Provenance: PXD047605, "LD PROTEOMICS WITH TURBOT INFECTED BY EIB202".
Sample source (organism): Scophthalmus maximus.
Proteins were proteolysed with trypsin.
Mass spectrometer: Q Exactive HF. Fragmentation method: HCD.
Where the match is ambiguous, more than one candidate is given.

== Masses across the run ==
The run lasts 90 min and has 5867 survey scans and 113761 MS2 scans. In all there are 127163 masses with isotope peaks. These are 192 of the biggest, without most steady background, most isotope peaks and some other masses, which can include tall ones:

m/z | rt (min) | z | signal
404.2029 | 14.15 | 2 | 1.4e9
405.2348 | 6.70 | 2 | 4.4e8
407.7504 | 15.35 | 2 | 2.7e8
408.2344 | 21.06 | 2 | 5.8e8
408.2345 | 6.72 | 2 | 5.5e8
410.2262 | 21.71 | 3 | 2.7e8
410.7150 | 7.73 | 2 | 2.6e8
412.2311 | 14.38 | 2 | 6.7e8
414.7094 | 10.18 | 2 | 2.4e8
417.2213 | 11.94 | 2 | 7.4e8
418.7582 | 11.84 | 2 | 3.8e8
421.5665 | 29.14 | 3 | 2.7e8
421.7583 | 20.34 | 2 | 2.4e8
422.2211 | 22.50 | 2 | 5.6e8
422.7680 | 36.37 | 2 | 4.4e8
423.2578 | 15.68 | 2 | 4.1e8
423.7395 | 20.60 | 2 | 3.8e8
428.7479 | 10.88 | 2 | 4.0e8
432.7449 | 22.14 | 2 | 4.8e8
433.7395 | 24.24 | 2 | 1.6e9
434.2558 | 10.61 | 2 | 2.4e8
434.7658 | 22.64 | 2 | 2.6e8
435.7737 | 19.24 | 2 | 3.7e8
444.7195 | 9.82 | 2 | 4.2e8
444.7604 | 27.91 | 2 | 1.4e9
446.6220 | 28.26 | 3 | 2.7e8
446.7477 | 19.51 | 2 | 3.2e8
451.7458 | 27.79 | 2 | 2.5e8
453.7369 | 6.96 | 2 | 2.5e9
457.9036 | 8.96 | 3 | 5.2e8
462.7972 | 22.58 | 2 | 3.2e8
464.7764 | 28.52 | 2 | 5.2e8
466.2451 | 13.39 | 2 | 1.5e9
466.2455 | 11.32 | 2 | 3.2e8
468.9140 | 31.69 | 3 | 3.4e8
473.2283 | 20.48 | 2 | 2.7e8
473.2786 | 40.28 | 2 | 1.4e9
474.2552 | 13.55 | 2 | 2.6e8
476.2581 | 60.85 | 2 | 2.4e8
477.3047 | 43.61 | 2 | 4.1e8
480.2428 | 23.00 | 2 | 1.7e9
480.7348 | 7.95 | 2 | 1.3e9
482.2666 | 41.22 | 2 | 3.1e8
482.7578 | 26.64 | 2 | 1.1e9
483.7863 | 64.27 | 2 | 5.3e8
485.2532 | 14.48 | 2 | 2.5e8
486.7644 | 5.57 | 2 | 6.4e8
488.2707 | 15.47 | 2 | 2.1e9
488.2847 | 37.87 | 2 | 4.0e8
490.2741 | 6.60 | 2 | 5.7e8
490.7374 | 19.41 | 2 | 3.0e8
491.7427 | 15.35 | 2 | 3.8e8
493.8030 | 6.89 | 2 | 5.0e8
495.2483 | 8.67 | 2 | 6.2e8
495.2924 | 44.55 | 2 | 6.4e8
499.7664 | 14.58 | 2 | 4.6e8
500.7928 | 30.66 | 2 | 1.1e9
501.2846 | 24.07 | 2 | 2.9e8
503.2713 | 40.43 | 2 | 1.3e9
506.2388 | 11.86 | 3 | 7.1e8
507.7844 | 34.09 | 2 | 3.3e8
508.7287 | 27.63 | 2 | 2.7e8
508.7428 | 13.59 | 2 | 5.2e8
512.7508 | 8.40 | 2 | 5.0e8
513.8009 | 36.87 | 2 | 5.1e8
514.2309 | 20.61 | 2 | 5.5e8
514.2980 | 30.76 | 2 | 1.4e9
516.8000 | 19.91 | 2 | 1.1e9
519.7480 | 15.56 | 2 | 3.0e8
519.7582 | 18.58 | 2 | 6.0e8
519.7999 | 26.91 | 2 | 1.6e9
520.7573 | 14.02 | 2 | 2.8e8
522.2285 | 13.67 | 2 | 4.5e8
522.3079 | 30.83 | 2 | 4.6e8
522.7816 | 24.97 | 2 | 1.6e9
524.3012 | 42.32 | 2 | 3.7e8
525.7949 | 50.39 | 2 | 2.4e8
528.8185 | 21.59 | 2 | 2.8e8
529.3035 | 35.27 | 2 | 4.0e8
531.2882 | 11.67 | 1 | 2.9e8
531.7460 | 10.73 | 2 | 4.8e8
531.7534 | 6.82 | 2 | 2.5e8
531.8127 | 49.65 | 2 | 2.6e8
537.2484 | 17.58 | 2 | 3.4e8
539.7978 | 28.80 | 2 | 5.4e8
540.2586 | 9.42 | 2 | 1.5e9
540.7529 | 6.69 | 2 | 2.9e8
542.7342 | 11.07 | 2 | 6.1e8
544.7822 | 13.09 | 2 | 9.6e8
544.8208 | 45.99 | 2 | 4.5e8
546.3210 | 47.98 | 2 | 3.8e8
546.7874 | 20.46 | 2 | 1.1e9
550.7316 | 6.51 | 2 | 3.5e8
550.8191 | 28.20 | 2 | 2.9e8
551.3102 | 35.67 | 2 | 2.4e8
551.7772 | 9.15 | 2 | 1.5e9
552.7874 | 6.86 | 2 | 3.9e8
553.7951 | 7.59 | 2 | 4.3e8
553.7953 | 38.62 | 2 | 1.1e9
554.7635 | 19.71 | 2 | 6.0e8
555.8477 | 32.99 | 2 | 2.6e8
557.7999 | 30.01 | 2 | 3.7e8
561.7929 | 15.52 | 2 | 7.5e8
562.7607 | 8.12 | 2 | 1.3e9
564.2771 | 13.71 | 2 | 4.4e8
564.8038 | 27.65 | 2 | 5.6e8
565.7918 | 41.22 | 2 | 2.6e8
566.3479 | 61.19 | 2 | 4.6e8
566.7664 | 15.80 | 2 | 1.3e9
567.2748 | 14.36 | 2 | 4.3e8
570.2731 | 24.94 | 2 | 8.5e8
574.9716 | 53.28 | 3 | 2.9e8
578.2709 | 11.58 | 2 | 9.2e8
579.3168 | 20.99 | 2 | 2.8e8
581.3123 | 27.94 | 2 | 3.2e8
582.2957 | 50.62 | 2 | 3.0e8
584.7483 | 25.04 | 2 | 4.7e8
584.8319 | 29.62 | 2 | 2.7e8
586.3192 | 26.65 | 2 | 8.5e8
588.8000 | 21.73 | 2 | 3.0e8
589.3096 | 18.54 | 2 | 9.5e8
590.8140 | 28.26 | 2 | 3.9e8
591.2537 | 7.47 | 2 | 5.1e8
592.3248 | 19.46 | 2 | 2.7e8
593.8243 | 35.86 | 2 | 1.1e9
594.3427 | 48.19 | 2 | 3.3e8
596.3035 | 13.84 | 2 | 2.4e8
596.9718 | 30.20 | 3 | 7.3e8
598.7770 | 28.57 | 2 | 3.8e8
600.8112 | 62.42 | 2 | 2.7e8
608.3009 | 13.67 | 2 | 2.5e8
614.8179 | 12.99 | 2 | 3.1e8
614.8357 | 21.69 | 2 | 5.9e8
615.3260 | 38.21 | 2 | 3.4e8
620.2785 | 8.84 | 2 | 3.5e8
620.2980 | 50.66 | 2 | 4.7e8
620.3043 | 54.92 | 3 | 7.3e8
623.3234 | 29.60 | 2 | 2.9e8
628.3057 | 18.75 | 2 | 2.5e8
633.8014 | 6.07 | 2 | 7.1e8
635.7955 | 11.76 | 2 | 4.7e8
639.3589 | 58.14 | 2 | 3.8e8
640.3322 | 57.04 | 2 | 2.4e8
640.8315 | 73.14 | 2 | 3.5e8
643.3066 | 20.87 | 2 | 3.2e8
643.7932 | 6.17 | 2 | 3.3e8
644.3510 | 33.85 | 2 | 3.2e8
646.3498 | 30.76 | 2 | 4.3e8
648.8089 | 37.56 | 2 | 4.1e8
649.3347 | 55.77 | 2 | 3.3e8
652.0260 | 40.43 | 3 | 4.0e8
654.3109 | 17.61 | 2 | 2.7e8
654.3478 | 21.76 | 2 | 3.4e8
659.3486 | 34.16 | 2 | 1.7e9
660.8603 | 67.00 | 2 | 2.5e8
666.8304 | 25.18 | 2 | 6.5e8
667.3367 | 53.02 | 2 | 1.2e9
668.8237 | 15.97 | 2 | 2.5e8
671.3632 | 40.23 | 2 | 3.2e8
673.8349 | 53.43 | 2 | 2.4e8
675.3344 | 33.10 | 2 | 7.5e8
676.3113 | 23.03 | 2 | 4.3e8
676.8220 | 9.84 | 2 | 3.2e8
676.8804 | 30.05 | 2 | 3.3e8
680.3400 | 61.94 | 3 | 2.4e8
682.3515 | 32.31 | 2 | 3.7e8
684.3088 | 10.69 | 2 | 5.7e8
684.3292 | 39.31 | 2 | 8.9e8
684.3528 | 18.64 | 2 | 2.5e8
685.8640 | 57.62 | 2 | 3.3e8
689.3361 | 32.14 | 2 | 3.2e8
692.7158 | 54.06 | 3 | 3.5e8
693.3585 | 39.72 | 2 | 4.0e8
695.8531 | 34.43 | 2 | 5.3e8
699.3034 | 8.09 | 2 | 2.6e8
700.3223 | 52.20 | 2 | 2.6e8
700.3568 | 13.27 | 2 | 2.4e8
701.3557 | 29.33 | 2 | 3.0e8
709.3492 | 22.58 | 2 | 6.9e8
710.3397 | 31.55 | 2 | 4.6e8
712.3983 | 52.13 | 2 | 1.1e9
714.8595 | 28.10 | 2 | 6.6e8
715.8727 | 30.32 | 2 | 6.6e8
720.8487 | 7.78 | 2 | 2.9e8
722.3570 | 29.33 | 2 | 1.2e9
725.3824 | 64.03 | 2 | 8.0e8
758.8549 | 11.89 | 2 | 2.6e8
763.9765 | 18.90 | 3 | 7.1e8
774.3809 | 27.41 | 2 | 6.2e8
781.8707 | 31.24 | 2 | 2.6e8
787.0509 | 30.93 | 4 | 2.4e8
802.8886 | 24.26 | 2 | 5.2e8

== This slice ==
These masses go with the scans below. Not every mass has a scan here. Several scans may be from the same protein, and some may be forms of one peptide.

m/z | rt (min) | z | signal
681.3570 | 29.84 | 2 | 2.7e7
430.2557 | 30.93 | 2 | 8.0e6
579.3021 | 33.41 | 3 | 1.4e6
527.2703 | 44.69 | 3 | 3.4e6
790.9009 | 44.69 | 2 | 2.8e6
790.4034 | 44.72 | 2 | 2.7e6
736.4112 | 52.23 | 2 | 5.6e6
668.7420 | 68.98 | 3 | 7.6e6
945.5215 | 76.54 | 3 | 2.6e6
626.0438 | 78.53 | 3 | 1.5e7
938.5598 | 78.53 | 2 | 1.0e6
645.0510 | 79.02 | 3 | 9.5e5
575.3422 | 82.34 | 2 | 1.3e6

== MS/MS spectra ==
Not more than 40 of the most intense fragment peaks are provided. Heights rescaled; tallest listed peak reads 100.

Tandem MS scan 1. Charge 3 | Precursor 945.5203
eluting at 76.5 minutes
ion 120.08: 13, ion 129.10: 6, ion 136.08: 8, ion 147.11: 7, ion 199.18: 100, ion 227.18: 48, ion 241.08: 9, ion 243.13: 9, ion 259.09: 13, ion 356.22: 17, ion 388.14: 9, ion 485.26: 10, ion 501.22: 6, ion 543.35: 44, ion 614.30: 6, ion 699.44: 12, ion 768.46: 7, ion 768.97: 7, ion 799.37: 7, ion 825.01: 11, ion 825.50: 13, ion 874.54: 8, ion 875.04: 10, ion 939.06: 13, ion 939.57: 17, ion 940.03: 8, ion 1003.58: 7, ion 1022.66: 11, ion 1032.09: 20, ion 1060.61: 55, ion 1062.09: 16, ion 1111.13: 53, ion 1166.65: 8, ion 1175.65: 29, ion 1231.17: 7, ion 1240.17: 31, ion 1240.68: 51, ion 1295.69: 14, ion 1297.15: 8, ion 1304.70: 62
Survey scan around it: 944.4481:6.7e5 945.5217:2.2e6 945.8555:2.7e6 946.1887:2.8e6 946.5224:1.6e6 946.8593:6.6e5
Putative IDs:
* LIEEETGGEEVLEDRLPLLGVPLSVK [99%]
From: Fatty acid amide hydrolase 2b (faah2b, A0A8D3A3L4)
Peak identities:
ion 120.08: 13 = ?, ion 129.10: 6 = y1-H2O, ion 136.08: 8 = ?, ion 147.11: 7 = y1, ion 199.18: 100 = a2, ion 227.18: 48 = b2, ion 241.08: 9 = internal EE-H2O, ion 243.13: 9 = internal IE, ion 259.09: 13 = internal EE, ion 356.22: 17 = b3, ion 388.14: 9 = internal EEE, ion 485.26: 10 = b4, ion 501.22: 6 = internal IEEE, ion 543.35: 44 = y5, ion 614.30: 6 = b5, ion 699.44: 12 = y7, ion 768.46: 7 = y14^2, ion 768.97: 7 = y14^2 isotope, ion 799.37: 7 = ?, ion 825.01: 11 = y15^2, ion 825.50: 13 = y15^2 isotope, ion 874.54: 8 = y16^2, ion 875.04: 10 = y16^2 isotope, ion 939.06: 13 = y17^2, ion 939.57: 17 = y17^2 isotope, ion 940.03: 8 = ?, ion 1003.58: 7 = y18^2, ion 1022.66: 11 = y10, ion 1032.09: 20 = y19^2, ion 1060.61: 55 = y20^2, ion 1062.09: 16 = ?, ion 1111.13: 53 = y21^2, ion 1166.65: 8 = y22-H2O^2, ion 1175.65: 29 = y22^2, ion 1231.17: 7 = y23-H2O^2, ion 1240.17: 31 = y23^2, ion 1240.68: 51 = y23^2 isotope, ion 1295.69: 14 = y24-H2O^2, ion 1297.15: 8 = ?, ion 1304.70: 62 = y24^2

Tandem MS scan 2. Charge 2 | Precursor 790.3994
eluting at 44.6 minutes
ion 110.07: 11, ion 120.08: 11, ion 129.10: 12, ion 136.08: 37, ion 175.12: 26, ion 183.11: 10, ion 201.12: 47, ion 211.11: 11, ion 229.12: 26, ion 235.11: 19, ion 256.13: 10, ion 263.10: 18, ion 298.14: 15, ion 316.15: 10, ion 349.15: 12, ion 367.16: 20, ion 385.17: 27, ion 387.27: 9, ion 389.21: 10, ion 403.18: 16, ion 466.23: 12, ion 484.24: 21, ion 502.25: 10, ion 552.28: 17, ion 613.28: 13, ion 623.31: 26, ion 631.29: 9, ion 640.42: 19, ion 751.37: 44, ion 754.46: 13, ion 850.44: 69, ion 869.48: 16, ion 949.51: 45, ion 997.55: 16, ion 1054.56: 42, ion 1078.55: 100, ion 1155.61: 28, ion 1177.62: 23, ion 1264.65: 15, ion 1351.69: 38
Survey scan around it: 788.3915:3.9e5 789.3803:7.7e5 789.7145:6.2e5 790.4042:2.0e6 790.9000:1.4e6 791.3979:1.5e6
Putative IDs:
* EVSSVEVVQAYVDR [99%]
From: Fatty acid amide hydrolase 2b (faah2b, A0A8D3A3L4)
Peak identities:
ion 110.07: 11 = ?, ion 120.08: 11 = ?, ion 129.10: 12 = ?, ion 136.08: 37 = imm(Y), ion 175.12: 26 = y1, ion 183.11: 10 = ?, ion 201.12: 47 = a2, ion 211.11: 11 = b2-H2O, ion 229.12: 26 = b2, ion 235.11: 19 = internal AY, ion 256.13: 10 = ?, ion 263.10: 18 = ?, ion 298.14: 15 = b3-H2O, ion 316.15: 10 = b3, ion 349.15: 12 = ?, ion 367.16: 20 = ?, ion 385.17: 27 = b4-H2O, ion 387.27: 9 = ?, ion 389.21: 10 = y3, ion 403.18: 16 = b4, ion 466.23: 12 = ?, ion 484.24: 21 = b5-H2O, ion 502.25: 10 = b5, ion 552.28: 17 = y4, ion 613.28: 13 = b6-H2O, ion 623.31: 26 = y5, ion 631.29: 9 = b6, ion 640.42: 19 = ?, ion 751.37: 44 = y6, ion 754.46: 13 = ?, ion 850.44: 69 = y7, ion 869.48: 16 = ?, ion 949.51: 45 = y8, ion 997.55: 16 = ?, ion 1054.56: 42 = ?, ion 1078.55: 100 = y9, ion 1155.61: 28 = ?, ion 1177.62: 23 = y10, ion 1264.65: 15 = y11, ion 1351.69: 38 = y12
Another precursor seems to contribute: DFYTGGADNPGVLVR (2+), giving b2 263.10, y3 387.27, y6 640.42, y7 754.46, y8 869.48, y10 997.55, y11 1054.56, y12 1155.61

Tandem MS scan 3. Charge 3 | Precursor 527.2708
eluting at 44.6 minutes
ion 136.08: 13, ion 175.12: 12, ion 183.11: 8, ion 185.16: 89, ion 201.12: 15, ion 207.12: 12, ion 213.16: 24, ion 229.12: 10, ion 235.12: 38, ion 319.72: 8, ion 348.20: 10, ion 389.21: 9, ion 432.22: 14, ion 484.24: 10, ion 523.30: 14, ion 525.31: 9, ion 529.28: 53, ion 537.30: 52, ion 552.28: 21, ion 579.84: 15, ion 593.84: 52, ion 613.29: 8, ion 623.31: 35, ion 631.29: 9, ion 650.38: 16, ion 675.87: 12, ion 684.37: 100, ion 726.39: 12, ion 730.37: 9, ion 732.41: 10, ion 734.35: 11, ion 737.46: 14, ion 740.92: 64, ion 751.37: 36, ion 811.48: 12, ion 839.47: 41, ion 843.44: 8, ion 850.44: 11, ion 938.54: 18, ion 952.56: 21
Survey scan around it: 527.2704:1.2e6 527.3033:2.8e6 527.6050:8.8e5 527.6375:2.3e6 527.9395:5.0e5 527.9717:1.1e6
The same neutral mass as scan 2, in a different charge state and at about the same time. Shared peaks include that scan's b2, b6, y1, y3, y4, y5, y6 and y7.
Putative IDs:
* EVSSVEVVQAYVDR [99%]
From: Fatty acid amide hydrolase 2b (faah2b, A0A8D3A3L4)
Peak identities:
ion 136.08: 13 = imm(Y), ion 175.12: 12 = y1, ion 183.11: 8 = ?, ion 185.16: 89 = ?, ion 201.12: 15 = a2, ion 207.12: 12 = ?, ion 213.16: 24 = ?, ion 229.12: 10 = b2, ion 235.12: 38 = ?, ion 319.72: 8 = ?, ion 348.20: 10 = ?, ion 389.21: 9 = y3, ion 432.22: 14 = ?, ion 484.24: 10 = b5-H2O, ion 523.30: 14 = ?, ion 525.31: 9 = ?, ion 529.28: 53 = ?, ion 537.30: 52 = ?, ion 552.28: 21 = y4, ion 579.84: 15 = ?, ion 593.84: 52 = ?, ion 613.29: 8 = b6-H2O, ion 623.31: 35 = y5, ion 631.29: 9 = b6, ion 650.38: 16 = ?, ion 675.87: 12 = ?, ion 684.37: 100 = ?, ion 726.39: 12 = ?, ion 730.37: 9 = b7, ion 732.41: 10 = ?, ion 734.35: 11 = y6-NH3, ion 737.46: 14 = ?, ion 740.92: 64 = ?, ion 751.37: 36 = y6, ion 811.48: 12 = ?, ion 839.47: 41 = ?, ion 843.44: 8 = ?, ion 850.44: 11 = y7, ion 938.54: 18 = ?, ion 952.56: 21 = ?

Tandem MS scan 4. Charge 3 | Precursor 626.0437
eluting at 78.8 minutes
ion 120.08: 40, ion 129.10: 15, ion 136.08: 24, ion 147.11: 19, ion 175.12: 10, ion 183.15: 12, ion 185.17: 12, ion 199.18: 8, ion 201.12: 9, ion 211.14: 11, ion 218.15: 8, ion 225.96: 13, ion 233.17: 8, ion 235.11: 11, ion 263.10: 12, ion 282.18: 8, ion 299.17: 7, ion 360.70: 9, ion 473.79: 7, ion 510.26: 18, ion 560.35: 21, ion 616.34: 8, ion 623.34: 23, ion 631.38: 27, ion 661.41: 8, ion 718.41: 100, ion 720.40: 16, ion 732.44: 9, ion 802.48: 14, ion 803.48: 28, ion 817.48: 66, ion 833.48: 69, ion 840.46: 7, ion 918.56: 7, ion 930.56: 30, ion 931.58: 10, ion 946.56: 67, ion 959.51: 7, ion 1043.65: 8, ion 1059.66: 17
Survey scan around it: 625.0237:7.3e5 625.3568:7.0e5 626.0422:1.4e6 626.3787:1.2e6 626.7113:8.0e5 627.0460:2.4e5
Putative IDs:
* LPPVSEPLLLVSATQLAK [98%]
From: Fatty acid amide hydrolase 2b (faah2b, A0A8D3A3L4)
Peak identities:
ion 120.08: 40 = ?, ion 129.10: 15 = y1-H2O, ion 136.08: 24 = ?, ion 147.11: 19 = y1, ion 175.12: 10 = ?, ion 183.15: 12 = a2, ion 185.17: 12 = ?, ion 199.18: 8 = ?, ion 201.12: 9 = y2-NH3, ion 211.14: 11 = b2, ion 218.15: 8 = y2, ion 225.96: 13 = ?, ion 233.17: 8 = ?, ion 235.11: 11 = ?, ion 263.10: 12 = ?, ion 282.18: 8 = ?, ion 299.17: 7 = ?, ion 360.70: 9 = ?, ion 473.79: 7 = ?, ion 510.26: 18 = internal PPVSE, ion 560.35: 21 = y5, ion 616.34: 8 = ?, ion 623.34: 23 = b6, ion 631.38: 27 = y6, ion 661.41: 8 = ?, ion 718.41: 100 = y7, ion 720.40: 16 = b7, ion 732.44: 9 = ?, ion 802.48: 14 = ?, ion 803.48: 28 = ?, ion 817.48: 66 = y8, ion 833.48: 69 = b8, ion 840.46: 7 = ?, ion 918.56: 7 = a9, ion 930.56: 30 = y9, ion 931.58: 10 = ?, ion 946.56: 67 = b9, ion 959.51: 7 = ?, ion 1043.65: 8 = y10, ion 1059.66: 17 = b10

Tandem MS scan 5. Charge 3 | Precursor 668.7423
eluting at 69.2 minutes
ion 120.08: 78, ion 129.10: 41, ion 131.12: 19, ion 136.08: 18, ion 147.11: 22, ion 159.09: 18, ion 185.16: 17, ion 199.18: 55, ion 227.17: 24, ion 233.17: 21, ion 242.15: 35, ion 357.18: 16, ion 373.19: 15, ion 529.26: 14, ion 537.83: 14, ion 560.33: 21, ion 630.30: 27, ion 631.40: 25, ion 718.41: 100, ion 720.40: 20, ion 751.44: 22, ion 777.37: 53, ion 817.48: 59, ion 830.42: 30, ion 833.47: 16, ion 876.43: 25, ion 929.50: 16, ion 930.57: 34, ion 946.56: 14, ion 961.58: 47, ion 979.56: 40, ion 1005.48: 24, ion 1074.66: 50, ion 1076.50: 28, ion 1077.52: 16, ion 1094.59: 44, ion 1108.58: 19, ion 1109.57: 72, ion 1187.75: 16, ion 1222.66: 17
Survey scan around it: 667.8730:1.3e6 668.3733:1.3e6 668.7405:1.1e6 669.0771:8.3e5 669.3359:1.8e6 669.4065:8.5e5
Relative to scan 4, the neutral mass is about 128.10 Da heavier. Recurring here: scan 4's y1, y5, y7, y8 and y9. Shifted by that mass: scan 4's b6 to 751.44 (b7 here), b8 to 961.58 (b9 here), b9 to 1074.66 (b10 here), b10 to 1187.75 (b11 here).
Putative IDs:
* KLPPVSEPLLLVSATQLAK [90%]
From: Fatty acid amide hydrolase 2b (faah2b, A0A8D3A3L4)
Peak identities:
ion 120.08: 78 = ?, ion 129.10: 41 = y1-H2O, ion 131.12: 19 = ?, ion 136.08: 18 = ?, ion 147.11: 22 = y1, ion 159.09: 18 = ?, ion 185.16: 17 = ?, ion 199.18: 55 = ?, ion 227.17: 24 = ?, ion 233.17: 21 = ?, ion 242.15: 35 = ?, ion 357.18: 16 = ?, ion 373.19: 15 = ?, ion 529.26: 14 = ?, ion 537.83: 14 = b10^2, ion 560.33: 21 = y5, ion 630.30: 27 = ?, ion 631.40: 25 = ?, ion 718.41: 100 = y7, ion 720.40: 20 = ?, ion 751.44: 22 = b7, ion 777.37: 53 = ?, ion 817.48: 59 = y8, ion 830.42: 30 = ?, ion 833.47: 16 = ?, ion 876.43: 25 = ?, ion 929.50: 16 = ?, ion 930.57: 34 = y9, ion 946.56: 14 = ?, ion 961.58: 47 = b9, ion 979.56: 40 = ?, ion 1005.48: 24 = ?, ion 1074.66: 50 = b10, ion 1076.50: 28 = ?, ion 1077.52: 16 = ?, ion 1094.59: 44 = ?, ion 1108.58: 19 = ?, ion 1109.57: 72 = ?, ion 1187.75: 16 = b11, ion 1222.66: 17 = ?

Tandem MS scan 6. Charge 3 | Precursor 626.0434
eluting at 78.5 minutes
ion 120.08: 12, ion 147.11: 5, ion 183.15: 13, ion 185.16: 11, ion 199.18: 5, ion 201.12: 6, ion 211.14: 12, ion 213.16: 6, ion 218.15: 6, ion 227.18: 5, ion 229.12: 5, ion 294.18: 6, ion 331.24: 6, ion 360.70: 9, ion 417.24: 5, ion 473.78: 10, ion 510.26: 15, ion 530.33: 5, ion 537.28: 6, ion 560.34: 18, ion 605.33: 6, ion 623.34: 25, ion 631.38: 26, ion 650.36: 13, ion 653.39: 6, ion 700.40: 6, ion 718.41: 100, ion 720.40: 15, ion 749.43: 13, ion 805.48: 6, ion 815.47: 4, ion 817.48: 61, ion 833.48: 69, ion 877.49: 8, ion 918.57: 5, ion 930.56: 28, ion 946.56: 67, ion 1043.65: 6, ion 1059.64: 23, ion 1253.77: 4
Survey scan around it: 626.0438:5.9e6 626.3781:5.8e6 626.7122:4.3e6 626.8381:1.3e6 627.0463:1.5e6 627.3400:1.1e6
The same precursor as scan 4 and at about the same time. Shared peaks include scan 4's y1, y2, y5, y6, y7, y8, y9 and y10.
Putative IDs:
* LPPVSEPLLLVSATQLAK [95%]
From: Fatty acid amide hydrolase 2b (faah2b, A0A8D3A3L4)
Peak identities:
ion 120.08: 12 = ?, ion 147.11: 5 = y1, ion 183.15: 13 = a2, ion 185.16: 11 = internal LV-CO, ion 199.18: 5 = internal LL-CO, ion 201.12: 6 = y2-NH3, ion 211.14: 12 = b2, ion 213.16: 6 = internal LV, ion 218.15: 6 = y2, ion 227.18: 5 = internal LL, ion 229.12: 5 = ?, ion 294.18: 6 = internal PPV, ion 331.24: 6 = y3, ion 360.70: 9 = ?, ion 417.24: 5 = ?, ion 473.78: 10 = ?, ion 510.26: 15 = internal PPVSE, ion 530.33: 5 = ?, ion 537.28: 6 = ?, ion 560.34: 18 = y5, ion 605.33: 6 = b6-H2O, ion 623.34: 25 = b6, ion 631.38: 26 = y6, ion 650.36: 13 = ?, ion 653.39: 6 = ?, ion 700.40: 6 = y7-H2O, ion 718.41: 100 = y7, ion 720.40: 15 = b7, ion 749.43: 13 = ?, ion 805.48: 6 = a8, ion 815.47: 4 = b8-H2O, ion 817.48: 61 = y8, ion 833.48: 69 = b8, ion 877.49: 8 = ?, ion 918.57: 5 = a9, ion 930.56: 28 = y9, ion 946.56: 67 = b9, ion 1043.65: 6 = y10, ion 1059.64: 23 = b10, ion 1253.77: 4 = y12
Another precursor seems to contribute: DLFQVIFNTR (2+), giving b2 229.12, y4 537.28, y5 650.36, y6 749.43, y7 877.49

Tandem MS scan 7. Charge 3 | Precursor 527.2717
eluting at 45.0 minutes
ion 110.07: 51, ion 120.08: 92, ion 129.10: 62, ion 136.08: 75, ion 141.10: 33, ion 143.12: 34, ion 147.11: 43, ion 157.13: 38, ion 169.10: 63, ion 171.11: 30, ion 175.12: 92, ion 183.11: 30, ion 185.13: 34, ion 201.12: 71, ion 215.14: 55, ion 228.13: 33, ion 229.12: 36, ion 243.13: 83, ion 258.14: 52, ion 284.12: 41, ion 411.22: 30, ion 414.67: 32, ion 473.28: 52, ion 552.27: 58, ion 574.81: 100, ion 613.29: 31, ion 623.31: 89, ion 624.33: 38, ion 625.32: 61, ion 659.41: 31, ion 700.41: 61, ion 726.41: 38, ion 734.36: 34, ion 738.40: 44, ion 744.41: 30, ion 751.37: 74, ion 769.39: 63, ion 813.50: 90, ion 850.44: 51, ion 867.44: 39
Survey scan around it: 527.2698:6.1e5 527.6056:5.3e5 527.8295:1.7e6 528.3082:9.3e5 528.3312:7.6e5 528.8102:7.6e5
The same precursor as scan 3 and at about the same time. The peaks in common include scan 3's b2, y1, y4, y5, y6 and y7.
Putative IDs:
* EVSSVEVVQAYVDR [90%]
From: Fatty acid amide hydrolase 2b (faah2b, A0A8D3A3L4)
Peak identities:
ion 110.07: 51 = ?, ion 120.08: 92 = ?, ion 129.10: 62 = ?, ion 136.08: 75 = imm(Y), ion 141.10: 33 = ?, ion 143.12: 34 = ?, ion 147.11: 43 = ?, ion 157.13: 38 = ?, ion 169.10: 63 = ?, ion 171.11: 30 = ?, ion 175.12: 92 = y1, ion 183.11: 30 = ?, ion 185.13: 34 = ?, ion 201.12: 71 = a2, ion 215.14: 55 = ?, ion 228.13: 33 = ?, ion 229.12: 36 = b2, ion 243.13: 83 = ?, ion 258.14: 52 = ?, ion 284.12: 41 = ?, ion 411.22: 30 = ?, ion 414.67: 32 = ?, ion 473.28: 52 = ?, ion 552.27: 58 = y4, ion 574.81: 100 = ?, ion 613.29: 31 = b6-H2O, ion 623.31: 89 = y5, ion 624.33: 38 = ?, ion 625.32: 61 = ?, ion 659.41: 31 = ?, ion 700.41: 61 = ?, ion 726.41: 38 = ?, ion 734.36: 34 = ?, ion 738.40: 44 = ?, ion 744.41: 30 = ?, ion 751.37: 74 = y6, ion 769.39: 63 = ?, ion 813.50: 90 = ?, ion 850.44: 51 = y7, ion 867.44: 39 = ?

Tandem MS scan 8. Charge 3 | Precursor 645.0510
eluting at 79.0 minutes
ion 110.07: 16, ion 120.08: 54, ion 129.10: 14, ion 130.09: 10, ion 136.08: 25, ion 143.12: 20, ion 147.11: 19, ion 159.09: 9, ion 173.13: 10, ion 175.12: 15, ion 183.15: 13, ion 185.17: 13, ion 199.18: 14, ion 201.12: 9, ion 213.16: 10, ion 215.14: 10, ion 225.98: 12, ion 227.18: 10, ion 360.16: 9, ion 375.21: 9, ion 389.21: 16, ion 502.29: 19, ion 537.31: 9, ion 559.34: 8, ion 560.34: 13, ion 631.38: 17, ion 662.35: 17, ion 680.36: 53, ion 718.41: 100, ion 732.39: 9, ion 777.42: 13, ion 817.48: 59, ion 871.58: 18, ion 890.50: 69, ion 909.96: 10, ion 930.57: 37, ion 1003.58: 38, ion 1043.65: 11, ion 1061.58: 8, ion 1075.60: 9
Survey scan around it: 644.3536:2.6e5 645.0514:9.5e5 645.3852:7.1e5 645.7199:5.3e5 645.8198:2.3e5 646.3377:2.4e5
Against scan 4, the neutral mass is about 57.02 Da heavier. Shared peaks include that scan's y1, y5, y6, y7, y8, y9 and y10. Shifted by that mass: scan 4's b6 to 680.36, b7 to 777.42, b8 to 890.50, b9 to 1003.58.
Putative IDs:
* (+57.02)-LPPVSEPLLLVSATQLAK [75%]
From: Fatty acid amide hydrolase 2b (faah2b, A0A8D3A3L4), if the peptide is right
Peak identities:
ion 110.07: 16 = ?, ion 120.08: 54 = ?, ion 129.10: 14 = y1-H2O, ion 130.09: 10 = y1-NH3, ion 136.08: 25 = ?, ion 143.12: 20 = a1, ion 147.11: 19 = y1, ion 159.09: 9 = ?, ion 173.13: 10 = ?, ion 175.12: 15 = ?, ion 183.15: 13 = ?, ion 185.17: 13 = internal LV-CO, ion 199.18: 14 = internal LL-CO, ion 201.12: 9 = y2-NH3, ion 213.16: 10 = internal LV, ion 215.14: 10 = ?, ion 225.98: 12 = ?, ion 227.18: 10 = internal LL, ion 360.16: 9 = ?, ion 375.21: 9 = ?, ion 389.21: 16 = ?, ion 502.29: 19 = ?, ion 537.31: 9 = ?, ion 559.34: 8 = ?, ion 560.34: 13 = y5, ion 631.38: 17 = y6, ion 662.35: 17 = b6-H2O, ion 680.36: 53 = b6, ion 718.41: 100 = y7, ion 732.39: 9 = ?, ion 777.42: 13 = b7, ion 817.48: 59 = y8, ion 871.58: 18 = ?, ion 890.50: 69 = b8, ion 909.96: 10 = ?, ion 930.57: 37 = y9, ion 1003.58: 38 = b9, ion 1043.65: 11 = y10, ion 1061.58: 8 = ?, ion 1075.60: 9 = ?

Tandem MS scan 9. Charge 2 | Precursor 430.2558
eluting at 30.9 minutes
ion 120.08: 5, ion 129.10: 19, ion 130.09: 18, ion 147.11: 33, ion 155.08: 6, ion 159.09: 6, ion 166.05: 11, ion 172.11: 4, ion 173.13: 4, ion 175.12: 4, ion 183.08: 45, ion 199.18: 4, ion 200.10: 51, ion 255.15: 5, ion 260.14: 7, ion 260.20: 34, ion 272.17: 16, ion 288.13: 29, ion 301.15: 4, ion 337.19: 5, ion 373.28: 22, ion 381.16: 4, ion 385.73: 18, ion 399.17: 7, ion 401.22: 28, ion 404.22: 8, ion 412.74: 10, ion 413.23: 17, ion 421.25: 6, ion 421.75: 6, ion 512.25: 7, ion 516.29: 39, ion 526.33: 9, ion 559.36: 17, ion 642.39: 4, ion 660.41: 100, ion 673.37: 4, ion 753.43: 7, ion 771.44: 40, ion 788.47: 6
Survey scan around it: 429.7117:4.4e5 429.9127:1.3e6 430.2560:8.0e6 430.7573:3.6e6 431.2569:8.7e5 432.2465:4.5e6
Putative IDs:
* AQTWLLK [99%]
From: Fatty acid amide hydrolase 2b (faah2b, A0A8D3A3L4)
Peak identities:
ion 120.08: 5 = ?, ion 129.10: 19 = y1-H2O, ion 130.09: 18 = y1-NH3, ion 147.11: 33 = y1, ion 155.08: 6 = ?, ion 159.09: 6 = imm(W), ion 166.05: 11 = ?, ion 172.11: 4 = a2, ion 173.13: 4 = ?, ion 175.12: 4 = ?, ion 183.08: 45 = b2-NH3, ion 199.18: 4 = ?, ion 200.10: 51 = b2, ion 255.15: 5 = ?, ion 260.14: 7 = ?, ion 260.20: 34 = y2, ion 272.17: 16 = ?, ion 288.13: 29 = internal TW, ion 301.15: 4 = b3, ion 337.19: 5 = ?, ion 373.28: 22 = y3, ion 381.16: 4 = ?, ion 385.73: 18 = y6-H2O^2, ion 399.17: 7 = ?, ion 401.22: 28 = internal TWL, ion 404.22: 8 = ?, ion 412.74: 10 = ?, ion 413.23: 17 = ?, ion 421.25: 6 = parent-H2O^2, ion 421.75: 6 = parent-NH3^2, ion 512.25: 7 = ?, ion 516.29: 39 = ?, ion 526.33: 9 = ?, ion 559.36: 17 = y4, ion 642.39: 4 = y5-H2O, ion 660.41: 100 = y5, ion 673.37: 4 = ?, ion 753.43: 7 = ?, ion 771.44: 40 = y6-NH3, ion 788.47: 6 = y6

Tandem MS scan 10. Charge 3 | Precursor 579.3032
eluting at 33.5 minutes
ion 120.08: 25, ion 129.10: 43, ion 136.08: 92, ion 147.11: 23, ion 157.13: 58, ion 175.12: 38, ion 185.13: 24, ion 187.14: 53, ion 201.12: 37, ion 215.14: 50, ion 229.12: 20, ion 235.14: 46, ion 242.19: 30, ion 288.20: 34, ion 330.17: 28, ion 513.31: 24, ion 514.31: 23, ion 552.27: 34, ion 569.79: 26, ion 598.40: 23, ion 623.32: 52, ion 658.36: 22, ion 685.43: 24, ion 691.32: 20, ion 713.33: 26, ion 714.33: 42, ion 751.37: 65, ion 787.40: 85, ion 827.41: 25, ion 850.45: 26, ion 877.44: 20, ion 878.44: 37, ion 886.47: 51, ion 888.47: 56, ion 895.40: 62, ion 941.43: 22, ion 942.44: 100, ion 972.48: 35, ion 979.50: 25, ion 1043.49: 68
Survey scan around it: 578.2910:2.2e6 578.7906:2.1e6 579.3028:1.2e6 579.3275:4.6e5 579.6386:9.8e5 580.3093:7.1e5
Relative to scan 7, this peptide measures about 156.09 Da heavier. The peaks in common include that scan's y1, y5, y6 and y7.
Putative IDs:
* REVSSVEVVQAYVDR [99%]
From: Fatty acid amide hydrolase 2b (faah2b, A0A8D3A3L4)
Peak identities:
ion 120.08: 25 = ?, ion 129.10: 43 = ?, ion 136.08: 92 = imm(Y), ion 147.11: 23 = ?, ion 157.13: 58 = ?, ion 175.12: 38 = y1, ion 185.13: 24 = ?, ion 187.14: 53 = ?, ion 201.12: 37 = ?, ion 215.14: 50 = ?, ion 229.12: 20 = ?, ion 235.14: 46 = ?, ion 242.19: 30 = ?, ion 288.20: 34 = ?, ion 330.17: 28 = ?, ion 513.31: 24 = ?, ion 514.31: 23 = ?, ion 552.27: 34 = ?, ion 569.79: 26 = ?, ion 598.40: 23 = ?, ion 623.32: 52 = y5, ion 658.36: 22 = b6, ion 685.43: 24 = ?, ion 691.32: 20 = ?, ion 713.33: 26 = ?, ion 714.33: 42 = ?, ion 751.37: 65 = y6, ion 787.40: 85 = b7, ion 827.41: 25 = ?, ion 850.45: 26 = y7, ion 877.44: 20 = ?, ion 878.44: 37 = ?, ion 886.47: 51 = b8, ion 888.47: 56 = ?, ion 895.40: 62 = ?, ion 941.43: 22 = ?, ion 942.44: 100 = ?, ion 972.48: 35 = ?, ion 979.50: 25 = ?, ion 1043.49: 68 = ?

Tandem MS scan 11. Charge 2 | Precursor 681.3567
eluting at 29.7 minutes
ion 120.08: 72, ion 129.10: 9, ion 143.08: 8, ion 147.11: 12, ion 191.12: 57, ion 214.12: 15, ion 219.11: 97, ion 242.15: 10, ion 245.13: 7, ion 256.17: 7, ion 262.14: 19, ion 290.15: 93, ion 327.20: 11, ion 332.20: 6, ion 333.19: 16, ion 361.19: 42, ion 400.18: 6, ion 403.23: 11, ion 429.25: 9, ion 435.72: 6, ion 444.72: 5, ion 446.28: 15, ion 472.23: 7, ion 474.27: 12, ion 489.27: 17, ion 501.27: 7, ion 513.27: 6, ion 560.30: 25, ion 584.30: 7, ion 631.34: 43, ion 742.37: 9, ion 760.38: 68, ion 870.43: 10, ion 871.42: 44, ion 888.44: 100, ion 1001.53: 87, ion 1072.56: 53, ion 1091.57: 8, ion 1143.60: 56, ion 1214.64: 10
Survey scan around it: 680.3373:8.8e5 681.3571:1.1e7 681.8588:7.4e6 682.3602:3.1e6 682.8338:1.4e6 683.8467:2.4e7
Putative IDs:
* FAAALQEAAQVDK [99%]
From: Fatty acid amide hydrolase 2b (faah2b, A0A8D3A3L4)
Peak identities:
ion 120.08: 72 = imm(F), ion 129.10: 9 = y1-H2O, ion 143.08: 8 = internal AA, ion 147.11: 12 = y1, ion 191.12: 57 = a2, ion 214.12: 15 = internal AAA, ion 219.11: 97 = b2, ion 242.15: 10 = internal LQ, ion 245.13: 7 = ?, ion 256.17: 7 = internal AAL, ion 262.14: 19 = y2, ion 290.15: 93 = b3, ion 327.20: 11 = internal AAAL, ion 332.20: 6 = ?, ion 333.19: 16 = a4, ion 361.19: 42 = b4, ion 400.18: 6 = internal QEAA, ion 403.23: 11 = ?, ion 429.25: 9 = ?, ion 435.72: 6 = y8-H2O^2, ion 444.72: 5 = y8^2, ion 446.28: 15 = a5, ion 472.23: 7 = ?, ion 474.27: 12 = b5, ion 489.27: 17 = y4, ion 501.27: 7 = y9^2, ion 513.27: 6 = ?, ion 560.30: 25 = y5, ion 584.30: 7 = ?, ion 631.34: 43 = y6, ion 742.37: 9 = y7-H2O, ion 760.38: 68 = y7, ion 870.43: 10 = y8-H2O, ion 871.42: 44 = y8-NH3, ion 888.44: 100 = y8, ion 1001.53: 87 = y9, ion 1072.56: 53 = y10, ion 1091.57: 8 = ?, ion 1143.60: 56 = y11, ion 1214.64: 10 = y12

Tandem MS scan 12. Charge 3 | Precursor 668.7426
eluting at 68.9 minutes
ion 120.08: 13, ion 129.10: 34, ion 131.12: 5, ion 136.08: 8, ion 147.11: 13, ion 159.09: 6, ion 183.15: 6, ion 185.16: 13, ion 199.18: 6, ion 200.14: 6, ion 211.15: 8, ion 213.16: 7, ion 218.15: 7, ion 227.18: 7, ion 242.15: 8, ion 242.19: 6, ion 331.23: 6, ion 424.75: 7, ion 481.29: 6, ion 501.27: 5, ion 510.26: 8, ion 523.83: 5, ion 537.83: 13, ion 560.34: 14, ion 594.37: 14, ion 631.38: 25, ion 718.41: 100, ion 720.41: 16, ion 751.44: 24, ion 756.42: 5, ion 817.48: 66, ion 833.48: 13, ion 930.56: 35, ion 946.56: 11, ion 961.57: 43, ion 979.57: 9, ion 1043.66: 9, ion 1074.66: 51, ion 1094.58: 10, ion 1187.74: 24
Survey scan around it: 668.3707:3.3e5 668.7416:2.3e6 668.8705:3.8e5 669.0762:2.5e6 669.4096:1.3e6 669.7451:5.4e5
Same precursor as scan 5 and at about the same time. Recurring here: that scan's b10, b10^2, b11, y1, y5, y7, y8 and y9.
Putative IDs:
* KLPPVSEPLLLVSATQLAK [99%]
From: Fatty acid amide hydrolase 2b (faah2b, A0A8D3A3L4)
Peak identities:
ion 120.08: 13 = ?, ion 129.10: 34 = y1-H2O, ion 131.12: 5 = ?, ion 136.08: 8 = ?, ion 147.11: 13 = y1, ion 159.09: 6 = ?, ion 183.15: 6 = internal LP-CO, ion 185.16: 13 = internal LV-CO, ion 199.18: 6 = internal LL-CO, ion 200.14: 6 = y2-H2O, ion 211.15: 8 = internal LP, ion 213.16: 7 = internal LV, ion 218.15: 7 = y2, ion 227.18: 7 = internal LL, ion 242.15: 8 = internal QL, ion 242.19: 6 = b2, ion 331.23: 6 = y3, ion 424.75: 7 = b8^2, ion 481.29: 6 = b9^2, ion 501.27: 5 = ?, ion 510.26: 8 = internal PPVSE, ion 523.83: 5 = ?, ion 537.83: 13 = b10^2, ion 560.34: 14 = y5, ion 594.37: 14 = b11^2, ion 631.38: 25 = y6, ion 718.41: 100 = y7, ion 720.41: 16 = ?, ion 751.44: 24 = b7, ion 756.42: 5 = ?, ion 817.48: 66 = y8, ion 833.48: 13 = ?, ion 930.56: 35 = y9, ion 946.56: 11 = ?, ion 961.57: 43 = b9, ion 979.57: 9 = ?, ion 1043.66: 9 = ?, ion 1074.66: 51 = b10, ion 1094.58: 10 = ?, ion 1187.74: 24 = b11

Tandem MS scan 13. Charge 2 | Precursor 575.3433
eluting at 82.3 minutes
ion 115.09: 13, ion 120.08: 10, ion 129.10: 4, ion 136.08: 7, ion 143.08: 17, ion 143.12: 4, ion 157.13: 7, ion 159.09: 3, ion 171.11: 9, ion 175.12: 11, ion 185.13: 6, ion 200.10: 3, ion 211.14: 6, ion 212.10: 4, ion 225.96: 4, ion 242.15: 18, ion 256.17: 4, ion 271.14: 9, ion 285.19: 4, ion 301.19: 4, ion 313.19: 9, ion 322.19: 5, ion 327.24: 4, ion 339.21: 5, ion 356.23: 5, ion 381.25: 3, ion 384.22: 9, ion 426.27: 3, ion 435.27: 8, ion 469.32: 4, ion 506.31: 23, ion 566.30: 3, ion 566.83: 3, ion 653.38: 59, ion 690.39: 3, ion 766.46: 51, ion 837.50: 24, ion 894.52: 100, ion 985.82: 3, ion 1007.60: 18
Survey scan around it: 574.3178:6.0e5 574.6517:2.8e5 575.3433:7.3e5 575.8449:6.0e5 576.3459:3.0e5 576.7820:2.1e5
Putative IDs:
* AALGALFALFR [99%]
From: Fatty acid amide hydrolase 2b (faah2b, A0A8D3A3L4)
Peak identities:
ion 115.09: 13 = a2, ion 120.08: 10 = imm(F), ion 129.10: 4 = ?, ion 136.08: 7 = ?, ion 143.08: 17 = b2, ion 143.12: 4 = internal LG-CO, ion 157.13: 7 = internal AL-CO, ion 159.09: 3 = ?, ion 171.11: 9 = internal LG, ion 175.12: 11 = y1, ion 185.13: 6 = internal AL, ion 200.10: 3 = ?, ion 211.14: 6 = ?, ion 212.10: 4 = ?, ion 225.96: 4 = ?, ion 242.15: 18 = internal ALG, ion 256.17: 4 = b3, ion 271.14: 9 = ?, ion 285.19: 4 = a4, ion 301.19: 4 = ?, ion 313.19: 9 = b4, ion 322.19: 5 = y2, ion 327.24: 4 = ?, ion 339.21: 5 = ?, ion 356.23: 5 = a5, ion 381.25: 3 = ?, ion 384.22: 9 = b5, ion 426.27: 3 = ?, ion 435.27: 8 = y3, ion 469.32: 4 = ?, ion 506.31: 23 = y4, ion 566.30: 3 = ?, ion 566.83: 3 = parent-NH3^2, ion 653.38: 59 = y5, ion 690.39: 3 = ?, ion 766.46: 51 = y6, ion 837.50: 24 = y7, ion 894.52: 100 = y8, ion 985.82: 3 = ?, ion 1007.60: 18 = y9

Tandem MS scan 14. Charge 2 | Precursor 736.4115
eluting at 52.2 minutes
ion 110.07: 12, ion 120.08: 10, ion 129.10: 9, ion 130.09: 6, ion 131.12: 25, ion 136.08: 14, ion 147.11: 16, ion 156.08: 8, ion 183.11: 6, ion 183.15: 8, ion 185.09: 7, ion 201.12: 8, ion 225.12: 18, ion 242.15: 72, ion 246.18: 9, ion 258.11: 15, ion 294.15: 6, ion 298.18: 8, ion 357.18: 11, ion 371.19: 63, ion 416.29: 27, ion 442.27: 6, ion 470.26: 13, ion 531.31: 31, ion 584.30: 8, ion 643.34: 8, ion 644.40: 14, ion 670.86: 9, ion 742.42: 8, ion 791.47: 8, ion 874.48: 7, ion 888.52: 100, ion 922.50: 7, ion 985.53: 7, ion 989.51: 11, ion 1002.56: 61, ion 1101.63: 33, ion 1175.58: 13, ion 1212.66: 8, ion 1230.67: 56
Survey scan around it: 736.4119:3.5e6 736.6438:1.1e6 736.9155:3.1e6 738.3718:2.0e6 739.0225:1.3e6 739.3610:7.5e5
Putative IDs:
* IQEVNPFLN(+0.98)AVVK [99%]
From: Fatty acid amide hydrolase 2b (faah2b, A0A8D3A3L4)
Peak identities:
ion 110.07: 12 = ?, ion 120.08: 10 = imm(F), ion 129.10: 9 = y1-H2O, ion 130.09: 6 = y1-NH3, ion 131.12: 25 = ?, ion 136.08: 14 = ?, ion 147.11: 16 = y1, ion 156.08: 8 = ?, ion 183.11: 6 = ?, ion 183.15: 8 = ?, ion 185.09: 7 = ?, ion 201.12: 8 = ?, ion 225.12: 18 = b2-NH3, ion 242.15: 72 = b2, ion 246.18: 9 = y2, ion 258.11: 15 = internal QE, ion 294.15: 6 = ?, ion 298.18: 8 = ?, ion 357.18: 11 = internal QEV, ion 371.19: 63 = b3, ion 416.29: 27 = y4, ion 442.27: 6 = a4, ion 470.26: 13 = b4, ion 531.31: 31 = y5, ion 584.30: 8 = b5, ion 643.34: 8 = internal PFLN(+0.98)AV, ion 644.40: 14 = y6, ion 670.86: 9 = y12-H2O^2, ion 742.42: 8 = ?, ion 791.47: 8 = y7, ion 874.48: 7 = ?, ion 888.52: 100 = y8, ion 922.50: 7 = ?, ion 985.53: 7 = y9-NH3, ion 989.51: 11 = ?, ion 1002.56: 61 = y9, ion 1101.63: 33 = y10, ion 1175.58: 13 = ?, ion 1212.66: 8 = y11-H2O, ion 1230.67: 56 = y11

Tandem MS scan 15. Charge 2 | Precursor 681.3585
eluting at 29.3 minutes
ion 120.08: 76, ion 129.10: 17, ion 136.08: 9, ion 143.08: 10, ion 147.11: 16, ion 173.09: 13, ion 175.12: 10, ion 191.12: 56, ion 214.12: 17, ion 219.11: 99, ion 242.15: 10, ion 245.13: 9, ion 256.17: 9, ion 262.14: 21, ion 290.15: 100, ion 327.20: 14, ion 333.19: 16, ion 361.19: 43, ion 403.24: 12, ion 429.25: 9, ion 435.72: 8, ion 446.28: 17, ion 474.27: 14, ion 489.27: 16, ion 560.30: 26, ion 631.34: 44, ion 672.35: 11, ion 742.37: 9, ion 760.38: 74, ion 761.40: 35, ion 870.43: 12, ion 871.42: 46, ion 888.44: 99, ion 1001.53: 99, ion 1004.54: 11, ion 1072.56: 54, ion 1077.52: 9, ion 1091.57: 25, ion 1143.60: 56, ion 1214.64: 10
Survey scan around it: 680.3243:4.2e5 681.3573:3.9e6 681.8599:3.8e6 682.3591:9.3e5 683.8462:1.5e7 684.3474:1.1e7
The same precursor as scan 11 and at about the same time. Shared peaks include scan 11's y5, y6, y7, y8, y9, y10, y11 and y12.
Putative IDs:
* FAAALQEAAQVDK [99%]
From: Fatty acid amide hydrolase 2b (faah2b, A0A8D3A3L4)
Peak identities:
ion 120.08: 76 = imm(F), ion 129.10: 17 = y1-H2O, ion 136.08: 9 = ?, ion 143.08: 10 = internal AA, ion 147.11: 16 = y1, ion 173.09: 13 = ?, ion 175.12: 10 = ?, ion 191.12: 56 = a2, ion 214.12: 17 = internal AAA, ion 219.11: 99 = b2, ion 242.15: 10 = internal LQ, ion 245.13: 9 = ?, ion 256.17: 9 = internal AAL, ion 262.14: 21 = y2, ion 290.15: 100 = b3, ion 327.20: 14 = internal AAAL, ion 333.19: 16 = a4, ion 361.19: 43 = b4, ion 403.24: 12 = ?, ion 429.25: 9 = ?, ion 435.72: 8 = y8-H2O^2, ion 446.28: 17 = a5, ion 474.27: 14 = b5, ion 489.27: 16 = y4, ion 560.30: 26 = y5, ion 631.34: 44 = y6, ion 672.35: 11 = parent-H2O^2, ion 742.37: 9 = y7-H2O, ion 760.38: 74 = y7, ion 761.40: 35 = ?, ion 870.43: 12 = y8-H2O, ion 871.42: 46 = y8-NH3, ion 888.44: 99 = y8, ion 1001.53: 99 = y9, ion 1004.54: 11 = ?, ion 1072.56: 54 = y10, ion 1077.52: 9 = ?, ion 1091.57: 25 = ?, ion 1143.60: 56 = y11, ion 1214.64: 10 = y12

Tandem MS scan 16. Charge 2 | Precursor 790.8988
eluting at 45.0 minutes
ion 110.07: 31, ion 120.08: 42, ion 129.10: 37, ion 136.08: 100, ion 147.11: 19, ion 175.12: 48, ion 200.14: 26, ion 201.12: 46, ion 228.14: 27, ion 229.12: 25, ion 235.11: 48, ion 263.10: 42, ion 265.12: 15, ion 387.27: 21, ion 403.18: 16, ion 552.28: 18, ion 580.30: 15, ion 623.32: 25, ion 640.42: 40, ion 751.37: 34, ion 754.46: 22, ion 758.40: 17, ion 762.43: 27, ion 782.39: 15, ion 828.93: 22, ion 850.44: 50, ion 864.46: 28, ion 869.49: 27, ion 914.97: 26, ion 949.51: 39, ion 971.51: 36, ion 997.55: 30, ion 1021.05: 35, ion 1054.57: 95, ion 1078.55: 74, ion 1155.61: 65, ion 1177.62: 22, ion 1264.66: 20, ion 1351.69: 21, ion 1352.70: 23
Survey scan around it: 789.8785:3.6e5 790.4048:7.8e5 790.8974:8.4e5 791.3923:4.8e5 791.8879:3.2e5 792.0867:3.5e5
Putative IDs:
* EVSSVEVVQAYVDR isolated at M+1 [90%]
From: Fatty acid amide hydrolase 2b (faah2b, A0A8D3A3L4)
Peak identities:
ion 110.07: 31 = ?, ion 120.08: 42 = ?, ion 129.10: 37 = ?, ion 136.08: 100 = imm(Y), ion 147.11: 19 = ?, ion 175.12: 48 = y1, ion 200.14: 26 = internal VQ-CO, ion 201.12: 46 = a2, ion 228.14: 27 = internal VQ, ion 229.12: 25 = b2, ion 235.11: 48 = internal AY, ion 263.10: 42 = ?, ion 265.12: 15 = ?, ion 387.27: 21 = ?, ion 403.18: 16 = b4, ion 552.28: 18 = y4, ion 580.30: 15 = ?, ion 623.32: 25 = y5, ion 640.42: 40 = ?, ion 751.37: 34 = y6, ion 754.46: 22 = ?, ion 758.40: 17 = ?, ion 762.43: 27 = ?, ion 782.39: 15 = ?, ion 828.93: 22 = ?, ion 850.44: 50 = y7, ion 864.46: 28 = ?, ion 869.49: 27 = ?, ion 914.97: 26 = ?, ion 949.51: 39 = y8, ion 971.51: 36 = ?, ion 997.55: 30 = ?, ion 1021.05: 35 = ?, ion 1054.57: 95 = ?, ion 1078.55: 74 = y9, ion 1155.61: 65 = ?, ion 1177.62: 22 = y10, ion 1264.66: 20 = y11, ion 1351.69: 21 = y12, ion 1352.70: 23 = y12 isotope

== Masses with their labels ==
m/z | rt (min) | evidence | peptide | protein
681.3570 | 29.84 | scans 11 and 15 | FAAALQEAAQVDK | faah2b
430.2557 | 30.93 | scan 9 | AQTWLLK | faah2b
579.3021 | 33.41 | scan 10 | REVSSVEVVQAYVDR | faah2b
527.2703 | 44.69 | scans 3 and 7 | EVSSVEVVQAYVDR | faah2b
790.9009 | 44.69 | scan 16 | EVSSVEVVQAYVDR isolated at M+1 | faah2b
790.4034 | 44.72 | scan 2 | EVSSVEVVQAYVDR | faah2b
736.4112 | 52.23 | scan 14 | IQEVNPFLN(+0.98)AVVK | faah2b
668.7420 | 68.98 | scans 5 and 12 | KLPPVSEPLLLVSATQLAK | faah2b
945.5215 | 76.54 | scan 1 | LIEEETGGEEVLEDRLPLLGVPLSVK | faah2b
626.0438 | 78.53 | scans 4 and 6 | LPPVSEPLLLVSATQLAK | faah2b
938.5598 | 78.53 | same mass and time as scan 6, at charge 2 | LPPVSEPLLLVSATQLAK | faah2b
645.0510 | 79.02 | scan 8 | (+57.02)-LPPVSEPLLLVSATQLAK (uncertain) | faah2b, if the peptide is right
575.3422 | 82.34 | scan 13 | AALGALFALFR | faah2b

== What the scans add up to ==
- Scans 1, 2, 3, 4, 5, 6, 7, 9, 10, 11, 12, 13, 14, 15 and 16: 9 peptides of Fatty acid amide hydrolase 2b (faah2b, A0A8D3A3L4). These scans cover residues 9-26, 40-58, 63-90 and 93-131 of its 531 residues. Scan 8 may belong here too.